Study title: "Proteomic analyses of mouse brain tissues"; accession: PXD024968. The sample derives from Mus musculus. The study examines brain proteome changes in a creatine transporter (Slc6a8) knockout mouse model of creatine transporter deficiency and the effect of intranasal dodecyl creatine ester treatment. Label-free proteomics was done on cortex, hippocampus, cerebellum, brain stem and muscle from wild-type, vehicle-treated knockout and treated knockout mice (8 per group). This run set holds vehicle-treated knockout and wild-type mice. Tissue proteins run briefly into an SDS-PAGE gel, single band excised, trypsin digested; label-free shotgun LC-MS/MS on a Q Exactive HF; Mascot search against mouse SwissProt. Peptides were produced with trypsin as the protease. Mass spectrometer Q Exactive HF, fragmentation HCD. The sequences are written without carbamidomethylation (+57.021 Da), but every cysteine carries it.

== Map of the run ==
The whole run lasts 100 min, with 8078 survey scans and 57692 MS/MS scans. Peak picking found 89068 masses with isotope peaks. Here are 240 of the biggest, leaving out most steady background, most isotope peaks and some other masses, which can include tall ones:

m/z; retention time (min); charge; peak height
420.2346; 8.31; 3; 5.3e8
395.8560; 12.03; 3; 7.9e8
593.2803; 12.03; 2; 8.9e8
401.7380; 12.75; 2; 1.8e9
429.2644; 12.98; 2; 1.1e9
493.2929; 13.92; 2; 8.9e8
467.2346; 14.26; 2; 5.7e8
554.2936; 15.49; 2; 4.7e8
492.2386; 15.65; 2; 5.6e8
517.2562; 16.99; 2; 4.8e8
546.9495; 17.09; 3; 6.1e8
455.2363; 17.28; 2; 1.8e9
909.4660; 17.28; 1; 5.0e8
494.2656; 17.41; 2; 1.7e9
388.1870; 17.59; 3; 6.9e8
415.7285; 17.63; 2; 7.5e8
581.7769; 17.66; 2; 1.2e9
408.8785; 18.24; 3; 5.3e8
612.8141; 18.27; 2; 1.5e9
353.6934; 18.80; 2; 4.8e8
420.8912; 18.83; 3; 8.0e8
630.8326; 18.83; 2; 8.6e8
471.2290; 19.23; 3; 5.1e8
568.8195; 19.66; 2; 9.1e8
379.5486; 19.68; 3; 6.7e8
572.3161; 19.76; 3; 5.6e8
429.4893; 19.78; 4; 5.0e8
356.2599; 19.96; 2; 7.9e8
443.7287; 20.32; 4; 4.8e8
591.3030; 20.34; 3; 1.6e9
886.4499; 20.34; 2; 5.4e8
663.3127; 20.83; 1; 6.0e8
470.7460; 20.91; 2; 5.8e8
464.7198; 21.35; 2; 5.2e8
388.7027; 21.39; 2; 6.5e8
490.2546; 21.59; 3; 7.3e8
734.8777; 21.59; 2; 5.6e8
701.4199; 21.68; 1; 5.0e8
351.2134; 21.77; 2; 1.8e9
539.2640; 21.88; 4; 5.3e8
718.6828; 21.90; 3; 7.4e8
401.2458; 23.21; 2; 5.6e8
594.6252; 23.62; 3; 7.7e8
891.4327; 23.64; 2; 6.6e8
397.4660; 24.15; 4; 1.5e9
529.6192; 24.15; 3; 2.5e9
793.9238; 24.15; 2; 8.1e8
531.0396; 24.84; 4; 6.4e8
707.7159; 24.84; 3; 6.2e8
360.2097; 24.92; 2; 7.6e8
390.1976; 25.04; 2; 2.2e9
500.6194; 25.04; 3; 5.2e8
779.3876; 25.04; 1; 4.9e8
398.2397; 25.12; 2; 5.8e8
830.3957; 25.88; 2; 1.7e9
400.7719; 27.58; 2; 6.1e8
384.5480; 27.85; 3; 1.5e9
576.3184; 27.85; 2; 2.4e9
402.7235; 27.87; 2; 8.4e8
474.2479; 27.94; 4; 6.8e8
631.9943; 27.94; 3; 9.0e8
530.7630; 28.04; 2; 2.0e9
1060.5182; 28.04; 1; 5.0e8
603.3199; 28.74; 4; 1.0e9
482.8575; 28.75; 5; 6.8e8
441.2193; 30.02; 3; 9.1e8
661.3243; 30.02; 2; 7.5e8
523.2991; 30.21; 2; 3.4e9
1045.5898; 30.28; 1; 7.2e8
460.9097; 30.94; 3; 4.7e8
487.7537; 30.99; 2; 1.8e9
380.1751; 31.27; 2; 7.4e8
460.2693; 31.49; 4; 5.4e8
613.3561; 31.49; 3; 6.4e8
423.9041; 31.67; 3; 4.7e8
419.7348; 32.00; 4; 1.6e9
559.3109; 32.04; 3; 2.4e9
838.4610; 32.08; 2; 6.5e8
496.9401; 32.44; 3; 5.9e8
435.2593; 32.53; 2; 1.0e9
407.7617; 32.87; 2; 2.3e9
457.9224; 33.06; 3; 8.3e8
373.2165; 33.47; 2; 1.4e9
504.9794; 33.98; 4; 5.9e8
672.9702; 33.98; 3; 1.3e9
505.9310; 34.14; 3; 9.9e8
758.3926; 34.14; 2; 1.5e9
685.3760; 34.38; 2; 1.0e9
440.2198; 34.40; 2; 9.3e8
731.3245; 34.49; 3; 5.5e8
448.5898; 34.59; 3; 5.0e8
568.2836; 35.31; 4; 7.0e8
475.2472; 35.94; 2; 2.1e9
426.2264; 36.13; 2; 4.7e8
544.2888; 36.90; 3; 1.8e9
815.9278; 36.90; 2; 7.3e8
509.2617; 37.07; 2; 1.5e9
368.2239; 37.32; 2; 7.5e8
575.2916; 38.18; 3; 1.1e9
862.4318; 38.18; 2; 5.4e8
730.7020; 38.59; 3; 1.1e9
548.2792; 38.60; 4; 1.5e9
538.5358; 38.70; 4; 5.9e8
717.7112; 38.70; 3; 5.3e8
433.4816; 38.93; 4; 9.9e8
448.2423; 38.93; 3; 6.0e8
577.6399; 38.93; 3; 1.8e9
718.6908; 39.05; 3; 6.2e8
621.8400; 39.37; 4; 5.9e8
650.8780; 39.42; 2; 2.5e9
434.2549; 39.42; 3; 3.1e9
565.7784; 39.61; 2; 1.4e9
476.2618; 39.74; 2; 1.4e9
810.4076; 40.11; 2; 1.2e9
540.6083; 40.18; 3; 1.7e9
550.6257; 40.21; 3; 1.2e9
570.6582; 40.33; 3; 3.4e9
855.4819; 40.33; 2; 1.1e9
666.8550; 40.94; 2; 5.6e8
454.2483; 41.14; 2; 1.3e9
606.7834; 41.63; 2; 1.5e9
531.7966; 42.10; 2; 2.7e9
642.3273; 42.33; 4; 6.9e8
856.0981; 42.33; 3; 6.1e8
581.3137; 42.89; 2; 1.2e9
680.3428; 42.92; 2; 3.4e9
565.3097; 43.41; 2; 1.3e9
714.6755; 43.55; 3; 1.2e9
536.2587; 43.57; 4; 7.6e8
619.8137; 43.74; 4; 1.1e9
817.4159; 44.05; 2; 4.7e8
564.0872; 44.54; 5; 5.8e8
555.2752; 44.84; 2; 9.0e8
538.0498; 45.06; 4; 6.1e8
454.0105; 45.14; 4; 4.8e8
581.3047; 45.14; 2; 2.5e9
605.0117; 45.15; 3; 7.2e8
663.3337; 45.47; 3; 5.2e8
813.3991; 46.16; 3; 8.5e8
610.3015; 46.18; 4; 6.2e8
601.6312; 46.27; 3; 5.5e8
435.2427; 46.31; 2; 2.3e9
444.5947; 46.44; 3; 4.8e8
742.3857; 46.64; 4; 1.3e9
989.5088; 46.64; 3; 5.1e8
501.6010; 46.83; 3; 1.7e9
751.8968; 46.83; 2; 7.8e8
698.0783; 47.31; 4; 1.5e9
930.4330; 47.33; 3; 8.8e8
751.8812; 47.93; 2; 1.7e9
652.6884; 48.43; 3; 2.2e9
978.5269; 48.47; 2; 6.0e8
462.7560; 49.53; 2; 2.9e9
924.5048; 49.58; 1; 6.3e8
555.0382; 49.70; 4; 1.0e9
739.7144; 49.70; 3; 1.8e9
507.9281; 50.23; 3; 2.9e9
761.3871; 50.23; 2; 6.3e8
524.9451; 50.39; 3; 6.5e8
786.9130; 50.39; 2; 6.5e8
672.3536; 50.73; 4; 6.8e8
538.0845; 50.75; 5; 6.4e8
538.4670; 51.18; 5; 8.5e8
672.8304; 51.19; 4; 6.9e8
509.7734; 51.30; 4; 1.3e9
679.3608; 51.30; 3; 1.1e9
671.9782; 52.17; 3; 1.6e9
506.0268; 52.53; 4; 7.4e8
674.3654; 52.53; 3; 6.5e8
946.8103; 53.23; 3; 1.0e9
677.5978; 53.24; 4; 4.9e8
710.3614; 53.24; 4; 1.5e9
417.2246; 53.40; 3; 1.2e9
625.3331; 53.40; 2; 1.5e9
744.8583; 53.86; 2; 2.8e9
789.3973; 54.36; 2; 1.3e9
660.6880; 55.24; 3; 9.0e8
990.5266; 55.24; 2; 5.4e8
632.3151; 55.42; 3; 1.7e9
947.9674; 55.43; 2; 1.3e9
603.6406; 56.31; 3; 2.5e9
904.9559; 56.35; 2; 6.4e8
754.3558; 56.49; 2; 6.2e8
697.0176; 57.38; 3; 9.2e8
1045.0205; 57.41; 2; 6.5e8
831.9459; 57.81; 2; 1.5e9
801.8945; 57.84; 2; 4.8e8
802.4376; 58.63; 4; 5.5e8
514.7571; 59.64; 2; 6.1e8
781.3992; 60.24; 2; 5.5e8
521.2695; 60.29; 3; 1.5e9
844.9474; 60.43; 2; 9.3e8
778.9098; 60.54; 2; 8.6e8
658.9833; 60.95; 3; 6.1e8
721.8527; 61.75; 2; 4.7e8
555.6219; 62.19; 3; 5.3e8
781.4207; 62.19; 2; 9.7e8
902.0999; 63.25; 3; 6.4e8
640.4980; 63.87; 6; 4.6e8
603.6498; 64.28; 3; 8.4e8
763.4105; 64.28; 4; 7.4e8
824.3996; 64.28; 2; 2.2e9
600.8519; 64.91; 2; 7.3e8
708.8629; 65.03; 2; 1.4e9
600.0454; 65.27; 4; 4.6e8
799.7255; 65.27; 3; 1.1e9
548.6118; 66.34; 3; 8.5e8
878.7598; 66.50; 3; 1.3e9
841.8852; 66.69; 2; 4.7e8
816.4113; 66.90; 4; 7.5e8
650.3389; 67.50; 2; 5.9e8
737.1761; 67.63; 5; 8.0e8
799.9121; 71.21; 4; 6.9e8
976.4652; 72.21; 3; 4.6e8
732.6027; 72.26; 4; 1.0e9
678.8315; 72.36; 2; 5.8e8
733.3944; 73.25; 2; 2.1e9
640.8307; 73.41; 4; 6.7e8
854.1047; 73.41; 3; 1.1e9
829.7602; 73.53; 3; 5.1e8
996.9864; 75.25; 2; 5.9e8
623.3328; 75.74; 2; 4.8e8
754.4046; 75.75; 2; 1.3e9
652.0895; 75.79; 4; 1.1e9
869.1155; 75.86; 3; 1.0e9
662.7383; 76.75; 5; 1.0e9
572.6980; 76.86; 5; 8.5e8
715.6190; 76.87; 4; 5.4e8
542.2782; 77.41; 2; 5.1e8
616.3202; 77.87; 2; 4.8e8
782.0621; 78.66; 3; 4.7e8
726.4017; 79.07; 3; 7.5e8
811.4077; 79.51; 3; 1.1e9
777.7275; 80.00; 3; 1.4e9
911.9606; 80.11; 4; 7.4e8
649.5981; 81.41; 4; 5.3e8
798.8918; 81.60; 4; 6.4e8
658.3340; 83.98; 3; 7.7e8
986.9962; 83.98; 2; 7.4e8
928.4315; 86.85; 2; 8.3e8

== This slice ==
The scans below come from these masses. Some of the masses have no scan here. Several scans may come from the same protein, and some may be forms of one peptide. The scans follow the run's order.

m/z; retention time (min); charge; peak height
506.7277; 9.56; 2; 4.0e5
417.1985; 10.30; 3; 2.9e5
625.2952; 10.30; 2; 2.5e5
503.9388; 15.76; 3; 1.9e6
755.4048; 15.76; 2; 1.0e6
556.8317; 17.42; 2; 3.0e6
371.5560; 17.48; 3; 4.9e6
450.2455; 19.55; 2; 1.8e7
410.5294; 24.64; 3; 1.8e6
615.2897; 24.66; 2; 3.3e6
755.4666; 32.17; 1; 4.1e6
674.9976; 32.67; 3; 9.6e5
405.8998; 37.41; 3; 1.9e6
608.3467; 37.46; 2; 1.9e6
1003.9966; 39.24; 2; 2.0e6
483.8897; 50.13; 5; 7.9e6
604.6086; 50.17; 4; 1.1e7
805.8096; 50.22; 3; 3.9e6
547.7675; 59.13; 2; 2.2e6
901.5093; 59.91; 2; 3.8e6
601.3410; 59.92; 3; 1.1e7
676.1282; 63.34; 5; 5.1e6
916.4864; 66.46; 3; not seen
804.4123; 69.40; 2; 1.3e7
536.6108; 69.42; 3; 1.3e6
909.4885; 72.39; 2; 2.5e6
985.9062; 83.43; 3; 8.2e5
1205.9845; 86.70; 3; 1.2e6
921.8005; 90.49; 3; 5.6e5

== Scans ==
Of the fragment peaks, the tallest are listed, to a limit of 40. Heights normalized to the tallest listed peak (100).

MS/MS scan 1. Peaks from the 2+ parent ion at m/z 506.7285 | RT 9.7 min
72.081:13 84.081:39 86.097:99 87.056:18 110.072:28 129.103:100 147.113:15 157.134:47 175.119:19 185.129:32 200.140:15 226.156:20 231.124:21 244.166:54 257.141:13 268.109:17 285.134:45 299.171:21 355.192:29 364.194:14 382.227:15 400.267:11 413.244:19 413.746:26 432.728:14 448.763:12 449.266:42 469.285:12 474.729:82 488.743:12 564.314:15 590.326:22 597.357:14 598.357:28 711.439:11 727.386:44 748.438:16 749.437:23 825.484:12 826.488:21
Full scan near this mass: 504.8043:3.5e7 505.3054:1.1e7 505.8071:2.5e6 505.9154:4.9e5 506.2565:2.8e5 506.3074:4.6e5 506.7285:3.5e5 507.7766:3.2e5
Marked peaks: nothing assigned
Top hit: none found

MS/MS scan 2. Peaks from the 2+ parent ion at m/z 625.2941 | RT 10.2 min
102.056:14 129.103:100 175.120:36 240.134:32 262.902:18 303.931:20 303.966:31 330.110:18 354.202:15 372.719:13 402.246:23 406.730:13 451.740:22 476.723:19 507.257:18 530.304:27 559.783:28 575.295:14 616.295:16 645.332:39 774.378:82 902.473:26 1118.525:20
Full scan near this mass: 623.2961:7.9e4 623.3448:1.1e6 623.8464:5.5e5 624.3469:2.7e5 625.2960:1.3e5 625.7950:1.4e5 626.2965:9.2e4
Marked peaks: 175.120 y1 +R, 402.246 y3 +VQ, 530.304 y4 +Q, 645.332 y5 +D, 774.378 y6 +E, 902.473 y7 +K, 451.740 y7^2+, 559.783 y9^2+ +SE, 507.257 y8-18^2+, 330.110 b3-18, 616.295 precursor-18^2+, 102.056 imm E
Top hit: MSEKEDQVQR
Estimated confidence: 0.99
Source protein: Beta-taxilin (Txlnb, Q8VBT1)

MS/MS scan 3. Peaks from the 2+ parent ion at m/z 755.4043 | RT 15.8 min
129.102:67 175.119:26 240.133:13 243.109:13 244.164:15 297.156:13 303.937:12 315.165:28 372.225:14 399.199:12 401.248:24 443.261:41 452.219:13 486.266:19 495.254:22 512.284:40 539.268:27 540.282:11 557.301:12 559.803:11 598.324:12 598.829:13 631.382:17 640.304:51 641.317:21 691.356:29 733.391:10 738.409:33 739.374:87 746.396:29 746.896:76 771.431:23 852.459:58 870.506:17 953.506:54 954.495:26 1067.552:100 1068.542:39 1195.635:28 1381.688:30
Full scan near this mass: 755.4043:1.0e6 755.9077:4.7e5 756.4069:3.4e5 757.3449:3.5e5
Marked peaks: 175.119 y1 +R, 452.219 y3 +YN, 640.304 y5 +TS, 739.374 y6 +V, 852.459 y7 +I, 953.506 y8 +T, 1067.552 y9 +N, 1195.635 y10 +K, 598.324 y10^2+, 1381.688 y12 +GE, 691.356 y12^2+, 315.165 b3 +KGE, 443.261 b4 +K, 557.301 b5 +N, 771.431 b7 +TI, 870.506 b8 +V, 297.156 b3-18, 540.282 b5-17, 641.317 b6-17, 746.396 precursor-18^2+, 746.896 precursor-17^2+, 598.829 y10^2+ iso1
Top hit: KGEKNTIVTSYNR
Estimated confidence: 0.99
Source protein: Aconitate hydratase, mitochondrial (Aco2, Q99KI0)

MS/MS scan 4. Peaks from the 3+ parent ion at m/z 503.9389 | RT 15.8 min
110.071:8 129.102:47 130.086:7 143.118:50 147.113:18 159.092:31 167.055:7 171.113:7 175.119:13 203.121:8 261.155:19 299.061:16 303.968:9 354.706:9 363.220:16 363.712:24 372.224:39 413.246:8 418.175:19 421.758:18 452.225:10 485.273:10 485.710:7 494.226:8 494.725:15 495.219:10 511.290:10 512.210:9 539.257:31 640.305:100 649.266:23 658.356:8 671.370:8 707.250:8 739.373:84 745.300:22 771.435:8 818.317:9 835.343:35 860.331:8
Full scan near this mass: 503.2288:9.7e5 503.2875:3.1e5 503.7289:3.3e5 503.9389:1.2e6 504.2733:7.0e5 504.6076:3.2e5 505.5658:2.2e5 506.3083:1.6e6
The same neutral mass as scan 3, in a different charge state and at about the same time. Shared peaks include that scan's b7, y1, y3, y5 and y6.
Marked peaks: 175.119 y1 +R, 452.225 y3 +YN, 539.257 y4 +S, 640.305 y5 +T, 739.373 y6 +V, 658.356 b6, 771.435 b7 +I
Top hit: KGEKNTIVTSYNR
Estimated confidence: 0.99
Source protein: Aconitate hydratase, mitochondrial (Aco2, Q99KI0)

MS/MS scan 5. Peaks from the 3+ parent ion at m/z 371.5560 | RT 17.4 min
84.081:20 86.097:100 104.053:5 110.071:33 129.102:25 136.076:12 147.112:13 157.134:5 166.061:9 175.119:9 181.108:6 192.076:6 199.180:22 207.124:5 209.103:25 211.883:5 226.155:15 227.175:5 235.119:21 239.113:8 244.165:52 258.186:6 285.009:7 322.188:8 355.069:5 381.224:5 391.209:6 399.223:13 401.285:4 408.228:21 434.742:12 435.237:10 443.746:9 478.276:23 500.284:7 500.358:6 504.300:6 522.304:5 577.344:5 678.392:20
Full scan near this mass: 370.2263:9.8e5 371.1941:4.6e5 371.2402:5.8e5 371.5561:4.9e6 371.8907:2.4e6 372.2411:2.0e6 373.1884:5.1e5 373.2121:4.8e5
Marked peaks: 147.112 y1 +K, 244.165 y2 +P, 381.224 y3 +H, 478.276 y4 +P, 577.344 y5 +V, 678.392 y6 +T, 408.228 y7^2+ +H, 443.746 y8^2+ +A, 500.284 y9^2+ +L, 227.175 b2 +LL, 129.102 y1-18, 226.155 y2-18, 399.223 y7-18^2+, 434.742 y8-18^2+, 435.237 y8-17^2+, 199.180 a2, 181.108 internal AH-28, 207.124 internal PH-28, 209.103 internal AH, 235.119 internal PH, 239.113 internal HT, 322.188 internal LAH, 84.081 imm K-17, 86.097 imm L/I, 110.071 imm H
Top hit: LLAHTVPHPK
Estimated confidence: 0.99
Source protein: Phosphorylase b kinase regulatory subunit alpha, skeletal muscle isoform (Phka1, P18826)

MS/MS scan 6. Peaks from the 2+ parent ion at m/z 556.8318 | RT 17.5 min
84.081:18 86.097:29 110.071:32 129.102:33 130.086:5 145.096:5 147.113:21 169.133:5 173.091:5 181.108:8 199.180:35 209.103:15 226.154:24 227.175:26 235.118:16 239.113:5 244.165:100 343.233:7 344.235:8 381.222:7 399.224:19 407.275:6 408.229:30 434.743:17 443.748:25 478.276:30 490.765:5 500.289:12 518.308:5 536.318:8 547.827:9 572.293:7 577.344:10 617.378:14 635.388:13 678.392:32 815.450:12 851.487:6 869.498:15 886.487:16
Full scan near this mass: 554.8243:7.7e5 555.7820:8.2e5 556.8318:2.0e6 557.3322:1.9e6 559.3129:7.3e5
The same neutral mass as scan 5, at another charge and at about the same time. Shared peaks include scan 5's y2, y3, y4, y5, y6, y7^2+, y8^2+ and y9^2+.
Marked peaks: 147.113 y1 +K, 244.165 y2 +P, 381.222 y3 +H, 478.276 y4 +P, 577.344 y5 +V, 678.392 y6 +T, 815.450 y7 +H, 408.229 y7^2+, 886.487 y8 +A, 443.748 y8^2+, 500.289 y9^2+ +L, 227.175 b2 +LL, 536.318 b5 +AHT, 635.388 b6 +V, 869.498 b8 +PH, 129.102 y1-18, 130.086 y1-17, 226.154 y2-18, 399.224 y7-18^2+, 434.743 y8-18^2+, 518.308 b5-18, 617.378 b6-18, 851.487 b8-18, 199.180 a2, 547.827 precursor-18^2+, 181.108 internal AH-28, 209.103 internal AH, 235.118 internal PH, 239.113 internal HT, 84.081 imm K-17, 86.097 imm L/I, 110.071 imm H
Top hit: LLAHTVPHPK
Estimated confidence: 0.99
Source protein: Phosphorylase b kinase regulatory subunit alpha, skeletal muscle isoform (Phka1, P18826)

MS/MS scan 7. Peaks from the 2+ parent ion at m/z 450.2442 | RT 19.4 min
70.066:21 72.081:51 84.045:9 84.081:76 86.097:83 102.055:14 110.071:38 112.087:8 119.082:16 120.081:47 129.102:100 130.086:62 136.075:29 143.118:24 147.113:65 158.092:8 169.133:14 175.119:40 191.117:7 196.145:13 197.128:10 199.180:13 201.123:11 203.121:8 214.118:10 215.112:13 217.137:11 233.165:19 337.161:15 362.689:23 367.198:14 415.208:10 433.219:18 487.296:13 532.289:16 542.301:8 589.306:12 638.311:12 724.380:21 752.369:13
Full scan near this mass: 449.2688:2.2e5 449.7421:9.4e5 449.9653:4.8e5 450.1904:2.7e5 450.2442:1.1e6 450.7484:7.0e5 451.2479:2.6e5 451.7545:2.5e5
Marked peaks: 147.113 y1 +K, 367.198 y3 +GY, 532.289 b4, 589.306 b5 +G, 752.369 b6 +Y, 129.102 y1-18, 130.086 y1-17, 233.165 a2, 724.380 a6, 84.081 imm K-17, 86.097 imm L/I, 112.087 imm R-17, 120.081 imm F, 136.075 imm Y
Top hit: FLRDGYK picked at isotope +1
Estimated confidence: 0.80
Source protein: Phosphorylase b kinase regulatory subunit alpha, skeletal muscle isoform (Phka1, P18826) (or a close relative), if the peptide is right

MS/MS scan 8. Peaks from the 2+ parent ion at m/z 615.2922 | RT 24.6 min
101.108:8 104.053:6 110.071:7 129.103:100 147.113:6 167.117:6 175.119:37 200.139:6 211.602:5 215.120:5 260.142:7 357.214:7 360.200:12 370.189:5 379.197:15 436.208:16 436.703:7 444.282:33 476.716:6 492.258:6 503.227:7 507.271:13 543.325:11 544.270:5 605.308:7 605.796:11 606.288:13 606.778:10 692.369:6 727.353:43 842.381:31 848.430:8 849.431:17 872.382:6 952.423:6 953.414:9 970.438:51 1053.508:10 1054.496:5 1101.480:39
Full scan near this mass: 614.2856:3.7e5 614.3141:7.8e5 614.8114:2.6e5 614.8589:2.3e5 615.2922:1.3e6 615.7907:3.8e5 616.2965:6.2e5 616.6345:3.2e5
Marked peaks: 175.119 y1 +R, 360.200 y4 +GGA, 507.271 y5 +F, 727.353 y7 +GY, 842.381 y8 +D, 970.438 y9 +Q, 1101.480 y10 +M, 260.142 b2 +KM, 503.227 b4 +QD, 952.423 y9-18, 953.414 y9-17, 476.716 y9-18^2+, 370.189 b3-18, 101.108 a1, 606.288 precursor-18^2+, 606.778 precursor-17^2+, 104.053 imm M
Top hit: KMQDGYFGGAR
Estimated confidence: 0.99
Source protein: Phosphorylase b kinase regulatory subunit alpha, skeletal muscle isoform (Phka1, P18826)

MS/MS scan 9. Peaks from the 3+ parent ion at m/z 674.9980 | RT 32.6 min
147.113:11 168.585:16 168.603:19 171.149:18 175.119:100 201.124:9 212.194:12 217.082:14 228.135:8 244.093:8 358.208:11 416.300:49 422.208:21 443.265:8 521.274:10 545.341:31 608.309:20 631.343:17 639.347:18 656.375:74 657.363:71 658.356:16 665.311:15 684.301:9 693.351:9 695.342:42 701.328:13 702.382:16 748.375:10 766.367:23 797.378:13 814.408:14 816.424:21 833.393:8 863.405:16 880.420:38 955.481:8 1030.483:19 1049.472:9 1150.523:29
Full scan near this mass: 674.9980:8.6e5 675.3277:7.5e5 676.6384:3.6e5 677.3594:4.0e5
Marked peaks: 147.113 y1 +K, 422.208 y4 +GM(ox)A, 521.274 y5 +V, 608.309 y6 +S, 695.342 y7 +S, 880.420 y9 +NA, 701.328 b7, 814.408 b8 +I, 1030.483 b10 +SE, 201.124 y2-17, 358.208 y4-64, 631.343 y7-64, 702.382 y8-64, 816.424 y9-64, 684.301 b7-17, 797.378 b8-17
Top hit: GDKTNQGISELNASSVGM(ox)AK
Estimated confidence: 0.99
Source protein: Phosphorylase b kinase regulatory subunit alpha, skeletal muscle isoform (Phka1, P18826)

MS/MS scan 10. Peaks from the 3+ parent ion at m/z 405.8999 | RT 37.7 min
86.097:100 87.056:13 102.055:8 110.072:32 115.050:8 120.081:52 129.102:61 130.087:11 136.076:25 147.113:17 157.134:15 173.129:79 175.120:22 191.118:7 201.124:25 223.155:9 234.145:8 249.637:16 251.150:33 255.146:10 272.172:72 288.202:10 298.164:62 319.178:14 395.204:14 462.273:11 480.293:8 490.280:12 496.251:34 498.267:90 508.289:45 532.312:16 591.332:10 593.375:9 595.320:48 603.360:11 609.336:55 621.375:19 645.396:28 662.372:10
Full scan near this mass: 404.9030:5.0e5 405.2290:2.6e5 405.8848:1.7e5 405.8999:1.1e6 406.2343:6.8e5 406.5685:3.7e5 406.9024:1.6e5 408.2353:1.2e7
Marked peaks: 175.120 y1 +R, 272.172 y2 +P, 498.267 y4 +PE, 249.637 y4^2+, 595.320 y5 +P, 298.164 y5^2+, 251.150 b2 +HL, 508.289 b5 +TVG, 621.375 b6 +L, 255.146 y2-17, 490.280 b5-18, 603.360 b6-18, 223.155 a2, 480.293 a5, 593.375 a6, 173.129 internal TV-28, 201.124 internal TV, 86.097 imm L/I, 102.055 imm E, 110.072 imm H
Top hit: HLTVGLPPEPR
Estimated confidence: 0.99
Source protein: Phosphorylase b kinase regulatory subunit alpha, skeletal muscle isoform (Phka1, P18826)

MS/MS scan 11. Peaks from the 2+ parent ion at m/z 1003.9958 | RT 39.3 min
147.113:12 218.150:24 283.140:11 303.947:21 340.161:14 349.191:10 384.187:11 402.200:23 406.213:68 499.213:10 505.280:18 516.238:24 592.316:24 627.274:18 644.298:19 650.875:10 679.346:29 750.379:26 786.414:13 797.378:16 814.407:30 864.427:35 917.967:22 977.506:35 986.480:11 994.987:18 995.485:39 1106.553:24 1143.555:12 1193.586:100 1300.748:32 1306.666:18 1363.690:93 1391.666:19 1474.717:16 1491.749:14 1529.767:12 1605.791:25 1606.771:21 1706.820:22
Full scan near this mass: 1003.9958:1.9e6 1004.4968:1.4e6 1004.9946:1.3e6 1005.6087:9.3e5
Against scan 9, the neutral mass is about 16.00 Da lighter. Shared peaks include scan 9's b8 and y1. Moved by the same mass: scan 9's y4 to 406.213, y5 to 505.280, y6 to 592.316, y7 to 679.346, y9 to 864.427.
Marked peaks: 147.113 y1 +K, 218.150 y2 +A, 349.191 y3 +M, 406.213 y4 +G, 505.280 y5 +V, 592.316 y6 +S, 679.346 y7 +S, 750.379 y8 +A, 864.427 y9 +N, 977.506 y10 +L, 1106.553 y11 +E, 1193.586 y12 +S, 1306.666 y13 +I, 1363.690 y14 +G, 1491.749 y15 +Q, 1605.791 y16 +N, 1706.820 y17 +T, 917.967 y18^2+ +K, 402.200 b4, 516.238 b5 +N, 644.298 b6 +Q, 814.407 b8 +GI, 1143.555 b11 +SEL, 1474.717 y15-17, 283.140 b3-18, 384.187 b4-18, 499.213 b5-17, 627.274 b6-17, 797.378 b8-17, 786.414 a8, 994.987 precursor-18^2+, 995.485 precursor-17^2+
Top hit: GDKTNQGISELNASSVGMAK
Estimated confidence: 0.99
Source protein: Phosphorylase b kinase regulatory subunit alpha, skeletal muscle isoform (Phka1, P18826)

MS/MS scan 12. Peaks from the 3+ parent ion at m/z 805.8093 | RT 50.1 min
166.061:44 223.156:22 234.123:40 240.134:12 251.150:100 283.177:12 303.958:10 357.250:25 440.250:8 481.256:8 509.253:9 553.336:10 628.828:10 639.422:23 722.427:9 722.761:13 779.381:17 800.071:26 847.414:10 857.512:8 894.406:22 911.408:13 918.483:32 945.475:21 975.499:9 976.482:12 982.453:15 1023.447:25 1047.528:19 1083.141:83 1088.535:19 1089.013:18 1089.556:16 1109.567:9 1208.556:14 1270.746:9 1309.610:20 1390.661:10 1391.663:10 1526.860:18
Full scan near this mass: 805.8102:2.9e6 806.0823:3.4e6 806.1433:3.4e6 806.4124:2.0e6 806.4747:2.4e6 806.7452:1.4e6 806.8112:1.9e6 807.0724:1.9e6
Marked peaks: 357.250 y3 +PLK, 639.422 y6 +PGK, 857.512 y8 +FA, 1270.746 y12, 1083.141 y20^2+, 251.150 b2 +IH, 722.427 b13^2+, 223.156 a2, 283.177 internal PGK, 440.250 internal PVDK, 553.336 internal PVDKL
Top hit: IHPVDKLTIQGLKDFAPGKPLK
Estimated confidence: 0.90
Source protein: Aconitate hydratase, mitochondrial (Aco2, Q99KI0)
Probably mixed in: QLFHPEQLITGKEDAANNYAR (3+, m/z 805.74): 779.381 y7, 894.406 y8, 1023.447 y9, 1309.610 y12

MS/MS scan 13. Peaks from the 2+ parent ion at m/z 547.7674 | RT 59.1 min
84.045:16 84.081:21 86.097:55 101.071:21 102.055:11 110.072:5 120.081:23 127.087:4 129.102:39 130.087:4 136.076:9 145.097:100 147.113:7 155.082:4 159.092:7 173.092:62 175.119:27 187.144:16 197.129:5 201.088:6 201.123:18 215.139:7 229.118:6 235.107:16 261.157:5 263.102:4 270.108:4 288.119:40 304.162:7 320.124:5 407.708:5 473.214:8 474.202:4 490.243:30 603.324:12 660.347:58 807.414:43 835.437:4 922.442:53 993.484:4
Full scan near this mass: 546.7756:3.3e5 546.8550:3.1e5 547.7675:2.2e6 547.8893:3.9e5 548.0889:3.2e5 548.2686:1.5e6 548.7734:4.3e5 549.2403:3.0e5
Marked peaks: 175.119 y1 +R, 304.162 y2 +E, 490.243 y3 +W, 603.324 y4 +I, 660.347 y5 +G, 807.414 y6 +F, 922.442 y7 +D, 993.484 y8 +A, 173.092 b2 +TA, 288.119 b3 +D, 473.214 y3-17, 155.082 b2-18, 270.108 b3-18, 474.202 b5-18, 145.097 a2, 235.107 internal DF-28, 263.102 internal DF, 320.124 internal DFG, 84.045 imm E-18, 86.097 imm L/I, 102.055 imm E, 120.081 imm F, 159.092 imm W
Top hit: TADFGIWER
Estimated confidence: 0.99
Source protein: Phosphorylase b kinase regulatory subunit alpha, skeletal muscle isoform (Phka1, P18826)

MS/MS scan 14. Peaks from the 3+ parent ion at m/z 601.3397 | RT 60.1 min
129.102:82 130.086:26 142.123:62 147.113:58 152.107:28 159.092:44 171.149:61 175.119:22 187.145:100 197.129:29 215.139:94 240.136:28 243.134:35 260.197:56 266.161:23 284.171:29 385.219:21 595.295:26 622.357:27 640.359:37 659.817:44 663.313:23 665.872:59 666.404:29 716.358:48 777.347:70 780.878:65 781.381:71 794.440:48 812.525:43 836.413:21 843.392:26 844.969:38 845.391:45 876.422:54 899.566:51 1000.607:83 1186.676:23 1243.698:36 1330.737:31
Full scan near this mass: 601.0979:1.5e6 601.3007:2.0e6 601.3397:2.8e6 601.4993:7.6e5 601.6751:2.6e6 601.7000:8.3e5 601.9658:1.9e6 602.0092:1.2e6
Marked peaks: 147.113 y1 +K, 260.197 y2 +L, 187.145 y3^2+ +I, 812.525 y7, 899.566 y8 +S, 1000.607 y9 +T, 1186.676 y10 +W, 1243.698 y11 +G, 622.357 y11^2+, 1330.737 y12 +S, 665.872 y12^2+, 794.440 y15^2+ +GSL, 844.969 y16^2+ +T, 215.139 b2 +LT, 129.102 y1-18, 130.086 y1-17, 197.129 b2-18, 159.092 imm W
Top hit: LTGSLSGWTSPKDVILK
Estimated confidence: 0.99
Source protein: Aconitate hydratase, mitochondrial (Aco2, Q99KI0)

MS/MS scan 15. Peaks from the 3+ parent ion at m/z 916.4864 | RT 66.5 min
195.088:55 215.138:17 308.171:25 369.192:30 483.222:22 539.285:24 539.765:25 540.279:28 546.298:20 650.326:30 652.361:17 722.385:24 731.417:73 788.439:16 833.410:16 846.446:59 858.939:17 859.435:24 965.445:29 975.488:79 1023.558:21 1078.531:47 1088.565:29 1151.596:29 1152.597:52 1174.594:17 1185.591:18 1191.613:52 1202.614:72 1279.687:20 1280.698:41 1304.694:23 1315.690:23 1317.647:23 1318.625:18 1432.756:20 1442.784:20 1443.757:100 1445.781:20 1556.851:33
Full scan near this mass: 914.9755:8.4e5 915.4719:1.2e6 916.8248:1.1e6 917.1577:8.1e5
Marked peaks: 546.298 y5, 731.417 y7 +GK, 846.446 y8 +N(deam), 975.488 y9 +E, 1088.565 y10 +I, 1202.614 y11 +N, 1315.690 y12 +I, 1443.757 y14 +GA, 722.385 y14^2+, 1556.851 y15 +I, 195.088 b2 +GH, 308.171 b3 +L, 650.326 b6 +DNI, 965.445 b9 +SNN, 483.222 b9^2+, 1078.531 b10 +L, 539.765 b10^2+, 1191.613 b11 +L, 1304.694 b12 +I, 1432.756 b14 +GA, 1185.591 y11-17, 1174.594 b11-17
Top hit: GHLDNISNNLLIGAINIEN(deam)GKANSVR
Estimated confidence: 0.99
Source protein: Aconitate hydratase, mitochondrial (Aco2, Q99KI0)

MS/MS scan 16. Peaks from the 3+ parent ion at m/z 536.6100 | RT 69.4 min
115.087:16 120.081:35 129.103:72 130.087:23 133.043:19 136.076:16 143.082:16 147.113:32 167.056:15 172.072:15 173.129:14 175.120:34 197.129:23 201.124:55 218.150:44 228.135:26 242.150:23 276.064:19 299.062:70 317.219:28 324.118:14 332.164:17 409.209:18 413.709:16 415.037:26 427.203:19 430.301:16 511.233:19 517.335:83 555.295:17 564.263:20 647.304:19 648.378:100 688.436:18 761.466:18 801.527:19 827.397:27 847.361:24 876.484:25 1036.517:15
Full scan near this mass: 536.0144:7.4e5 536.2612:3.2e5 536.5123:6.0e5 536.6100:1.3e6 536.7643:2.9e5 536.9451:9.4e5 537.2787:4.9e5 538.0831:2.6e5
Marked peaks: 147.113 y1 +K, 218.150 y2 +A, 317.219 y3 +V, 430.301 y4 +L, 517.335 y5 +S, 648.378 y6 +M, 761.466 y7 +L, 876.484 y8 +D, 1036.517 y9 +C, 143.082 b2 +AA, 242.150 b3 +V, 847.361 b8, 129.103 y1-18, 130.087 y1-17, 201.124 y2-17, 115.087 a2, 228.135 internal VQ, 276.064 internal CD, 332.164 internal LMS, 133.043 imm C(cam)
Top hit: AAVQTTCDLMSLVAK
Estimated confidence: 0.99
Source protein: Phosphorylase b kinase regulatory subunit alpha, skeletal muscle isoform (Phka1, P18826)

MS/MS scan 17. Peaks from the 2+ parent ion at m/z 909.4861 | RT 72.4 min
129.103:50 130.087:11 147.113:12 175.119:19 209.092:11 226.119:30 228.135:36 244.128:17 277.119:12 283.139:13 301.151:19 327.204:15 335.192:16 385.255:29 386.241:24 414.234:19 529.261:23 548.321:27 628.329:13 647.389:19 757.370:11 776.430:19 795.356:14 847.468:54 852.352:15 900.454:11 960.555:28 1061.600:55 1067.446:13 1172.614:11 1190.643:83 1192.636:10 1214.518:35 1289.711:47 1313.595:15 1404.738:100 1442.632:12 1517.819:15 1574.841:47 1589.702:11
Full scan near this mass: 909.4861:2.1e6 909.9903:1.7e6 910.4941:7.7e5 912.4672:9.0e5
Marked peaks: 175.119 y1 +R, 385.255 y3 +PI, 548.321 y4 +Y, 647.389 y5 +V, 776.430 y6 +E, 847.468 y7 +A, 960.555 y8 +I, 1061.600 y9 +T, 1190.643 y10 +E, 1289.711 y11 +V, 1404.738 y12 +D, 1517.819 y13 +I, 1574.841 y14 +G, 244.128 b2 +DK, 301.151 b3 +G, 414.234 b4 +I, 529.261 b5 +D, 628.329 b6 +V, 757.370 b7 +E, 226.119 b2-18, 283.139 b3-18, 386.241 a4
Top hit: DKGIDVETIAEVYPIR
Estimated confidence: 0.99
Source protein: Phosphorylase b kinase regulatory subunit alpha, skeletal muscle isoform (Phka1, P18826)

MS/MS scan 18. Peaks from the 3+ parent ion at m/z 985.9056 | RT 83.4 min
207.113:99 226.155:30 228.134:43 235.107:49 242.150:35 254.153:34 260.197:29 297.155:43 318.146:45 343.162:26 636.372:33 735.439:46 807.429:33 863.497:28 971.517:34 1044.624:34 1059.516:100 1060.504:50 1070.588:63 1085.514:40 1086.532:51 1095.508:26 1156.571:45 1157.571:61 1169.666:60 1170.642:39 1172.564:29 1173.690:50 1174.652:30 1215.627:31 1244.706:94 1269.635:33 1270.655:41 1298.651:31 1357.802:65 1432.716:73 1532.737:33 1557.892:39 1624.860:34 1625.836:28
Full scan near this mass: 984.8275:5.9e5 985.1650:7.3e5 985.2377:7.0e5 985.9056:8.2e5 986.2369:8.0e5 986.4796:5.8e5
Marked peaks: 260.197 y2 +LK, 1044.624 y9, 1173.690 y10 +E, 1244.706 y11 +A, 1357.802 y12 +L, 1557.892 y14 +SI, 235.107 b2 +FS, 971.517 b9, 1070.588 b10 +V, 1169.666 b11 +V, 318.146 b3-18, 207.113 a2, 636.372 internal PKPDVV
Top hit: FSTVPKPDVVVQVSILAETEEIKAILK picked at isotope +2
Estimated confidence: 0.90
Source protein: Phosphorylase b kinase regulatory subunit alpha, skeletal muscle isoform (Phka1, P18826)

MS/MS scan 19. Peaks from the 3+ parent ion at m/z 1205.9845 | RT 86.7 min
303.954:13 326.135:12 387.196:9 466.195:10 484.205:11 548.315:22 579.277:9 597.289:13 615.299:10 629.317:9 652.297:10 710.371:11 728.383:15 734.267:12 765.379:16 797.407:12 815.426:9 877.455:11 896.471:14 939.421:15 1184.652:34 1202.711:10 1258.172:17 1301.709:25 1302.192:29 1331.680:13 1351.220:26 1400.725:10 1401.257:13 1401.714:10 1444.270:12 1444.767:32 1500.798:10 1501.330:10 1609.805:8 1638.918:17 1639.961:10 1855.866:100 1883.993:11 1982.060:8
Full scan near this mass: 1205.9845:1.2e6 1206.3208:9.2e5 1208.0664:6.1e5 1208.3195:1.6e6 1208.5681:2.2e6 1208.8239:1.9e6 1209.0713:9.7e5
Marked peaks: 1202.711 y10, 1638.918 y14, 1982.060 y17 +VED, 1184.652 y21^2+, 1258.172 y22^2+ +F, 1301.709 y23^2+ +S, 1351.220 y24^2+ +V, 1444.270 y26^2+ +SV, 1500.798 y27^2+ +L, 615.299 b6, 728.383 b7 +L, 815.426 b8 +S, 326.135 b3-18, 484.205 b5-18, 597.289 b6-18, 710.371 b7-18, 797.407 b8-18, 896.471 b9-18, 1444.767 y26^2+ iso1
Top hit: EVDASLLSVVSFPAFAVEDSHLVELTKQEIITK picked at isotope +1
Estimated confidence: 0.90
Source protein: Phosphorylase b kinase regulatory subunit alpha, skeletal muscle isoform (Phka1, P18826)

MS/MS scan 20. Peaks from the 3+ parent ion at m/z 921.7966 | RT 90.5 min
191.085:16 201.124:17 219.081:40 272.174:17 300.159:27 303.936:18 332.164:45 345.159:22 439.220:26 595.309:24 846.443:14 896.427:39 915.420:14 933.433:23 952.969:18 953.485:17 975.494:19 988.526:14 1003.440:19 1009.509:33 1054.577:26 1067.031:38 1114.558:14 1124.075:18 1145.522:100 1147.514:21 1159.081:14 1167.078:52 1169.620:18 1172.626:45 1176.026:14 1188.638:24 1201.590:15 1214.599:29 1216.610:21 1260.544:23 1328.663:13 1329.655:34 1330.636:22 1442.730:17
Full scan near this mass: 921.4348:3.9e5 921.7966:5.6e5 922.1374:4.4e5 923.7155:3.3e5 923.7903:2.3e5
Marked peaks: 1145.522 y11, 896.427 y17^2+, 952.969 y18^2+ +L, 1009.509 y19^2+ +I, 1067.031 y20^2+ +D, 1167.078 y22^2+ +SL, 1216.610 y23^2+ +V, 219.081 b2 +SM, 332.164 b3 +I, 1114.558 y21-18^2+, 1329.655 y25-18^2+, 191.085 a2, 201.124 internal SL
Top hit: SMIVSLDILPLSLVDPSAESQGQEGR with a sodium ion in place of a proton (+21.982 Da) (unlocalised)
Estimated confidence: 0.40
Source protein: Isoform 3 of Titin (Ttn, A2ASS6-3) (or a close relative), if the peptide is right

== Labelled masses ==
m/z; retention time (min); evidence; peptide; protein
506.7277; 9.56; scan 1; unknown; -
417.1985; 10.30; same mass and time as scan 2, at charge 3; MSEKEDQVQR; Txlnb
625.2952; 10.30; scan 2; MSEKEDQVQR; Txlnb
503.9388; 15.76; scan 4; KGEKNTIVTSYNR; Aco2
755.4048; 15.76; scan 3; KGEKNTIVTSYNR; Aco2
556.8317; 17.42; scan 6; LLAHTVPHPK; Phka1
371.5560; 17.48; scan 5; LLAHTVPHPK; Phka1
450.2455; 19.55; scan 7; FLRDGYK picked at isotope +1 (uncertain); Phka1 (or a close relative), if the peptide is right
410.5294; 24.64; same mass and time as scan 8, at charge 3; KMQDGYFGGAR; Phka1
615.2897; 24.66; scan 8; KMQDGYFGGAR; Phka1
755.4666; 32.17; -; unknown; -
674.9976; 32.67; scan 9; GDKTNQGISELNASSVGM(ox)AK; Phka1
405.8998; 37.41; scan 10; HLTVGLPPEPR; Phka1
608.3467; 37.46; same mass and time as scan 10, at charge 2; HLTVGLPPEPR; Phka1
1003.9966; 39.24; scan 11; GDKTNQGISELNASSVGMAK; Phka1
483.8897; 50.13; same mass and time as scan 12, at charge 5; IHPVDKLTIQGLKDFAPGKPLK; Aco2
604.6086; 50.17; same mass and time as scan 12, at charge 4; IHPVDKLTIQGLKDFAPGKPLK; Aco2
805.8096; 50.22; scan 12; IHPVDKLTIQGLKDFAPGKPLK; Aco2
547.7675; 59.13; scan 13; TADFGIWER; Phka1
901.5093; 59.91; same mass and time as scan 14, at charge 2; LTGSLSGWTSPKDVILK; Aco2
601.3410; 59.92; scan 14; LTGSLSGWTSPKDVILK; Aco2
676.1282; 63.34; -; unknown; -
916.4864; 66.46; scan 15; GHLDNISNNLLIGAINIEN(deam)GKANSVR; Aco2
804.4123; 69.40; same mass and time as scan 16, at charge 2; AAVQTTCDLMSLVAK; Phka1
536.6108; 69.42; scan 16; AAVQTTCDLMSLVAK; Phka1
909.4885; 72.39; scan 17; DKGIDVETIAEVYPIR; Phka1
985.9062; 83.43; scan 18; FSTVPKPDVVVQVSILAETEEIKAILK picked at isotope +2; Phka1
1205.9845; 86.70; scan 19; EVDASLLSVVSFPAFAVEDSHLVELTKQEIITK picked at isotope +1; Phka1
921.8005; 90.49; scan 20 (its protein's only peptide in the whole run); SMIVSLDILPLSLVDPSAESQGQEGR and a sodium ion in place of a proton (+21.982 Da), position not fixed by the fragments (only a guess); Ttn (or a close relative), if the peptide is right (rests on one peptide)

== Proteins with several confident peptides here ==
- Scans 3, 4, 12, 14 and 15: 4 peptides of Aconitate hydratase, mitochondrial (Aco2, Q99KI0). These scans cover residues 234-250, 462-474, 608-633 and 718-739 of its 780 residues.
- Scans 5, 6, 8, 9, 10, 11, 13, 16, 17, 18 and 19: 9 peptides of Phosphorylase b kinase regulatory subunit alpha, skeletal muscle isoform (Phka1, P18826). These scans cover residues 178-206, 254-286, 430-472, 588-598, 668-677, 692-706 and 854-864 of its 1241 residues. Scan 7 may belong here too.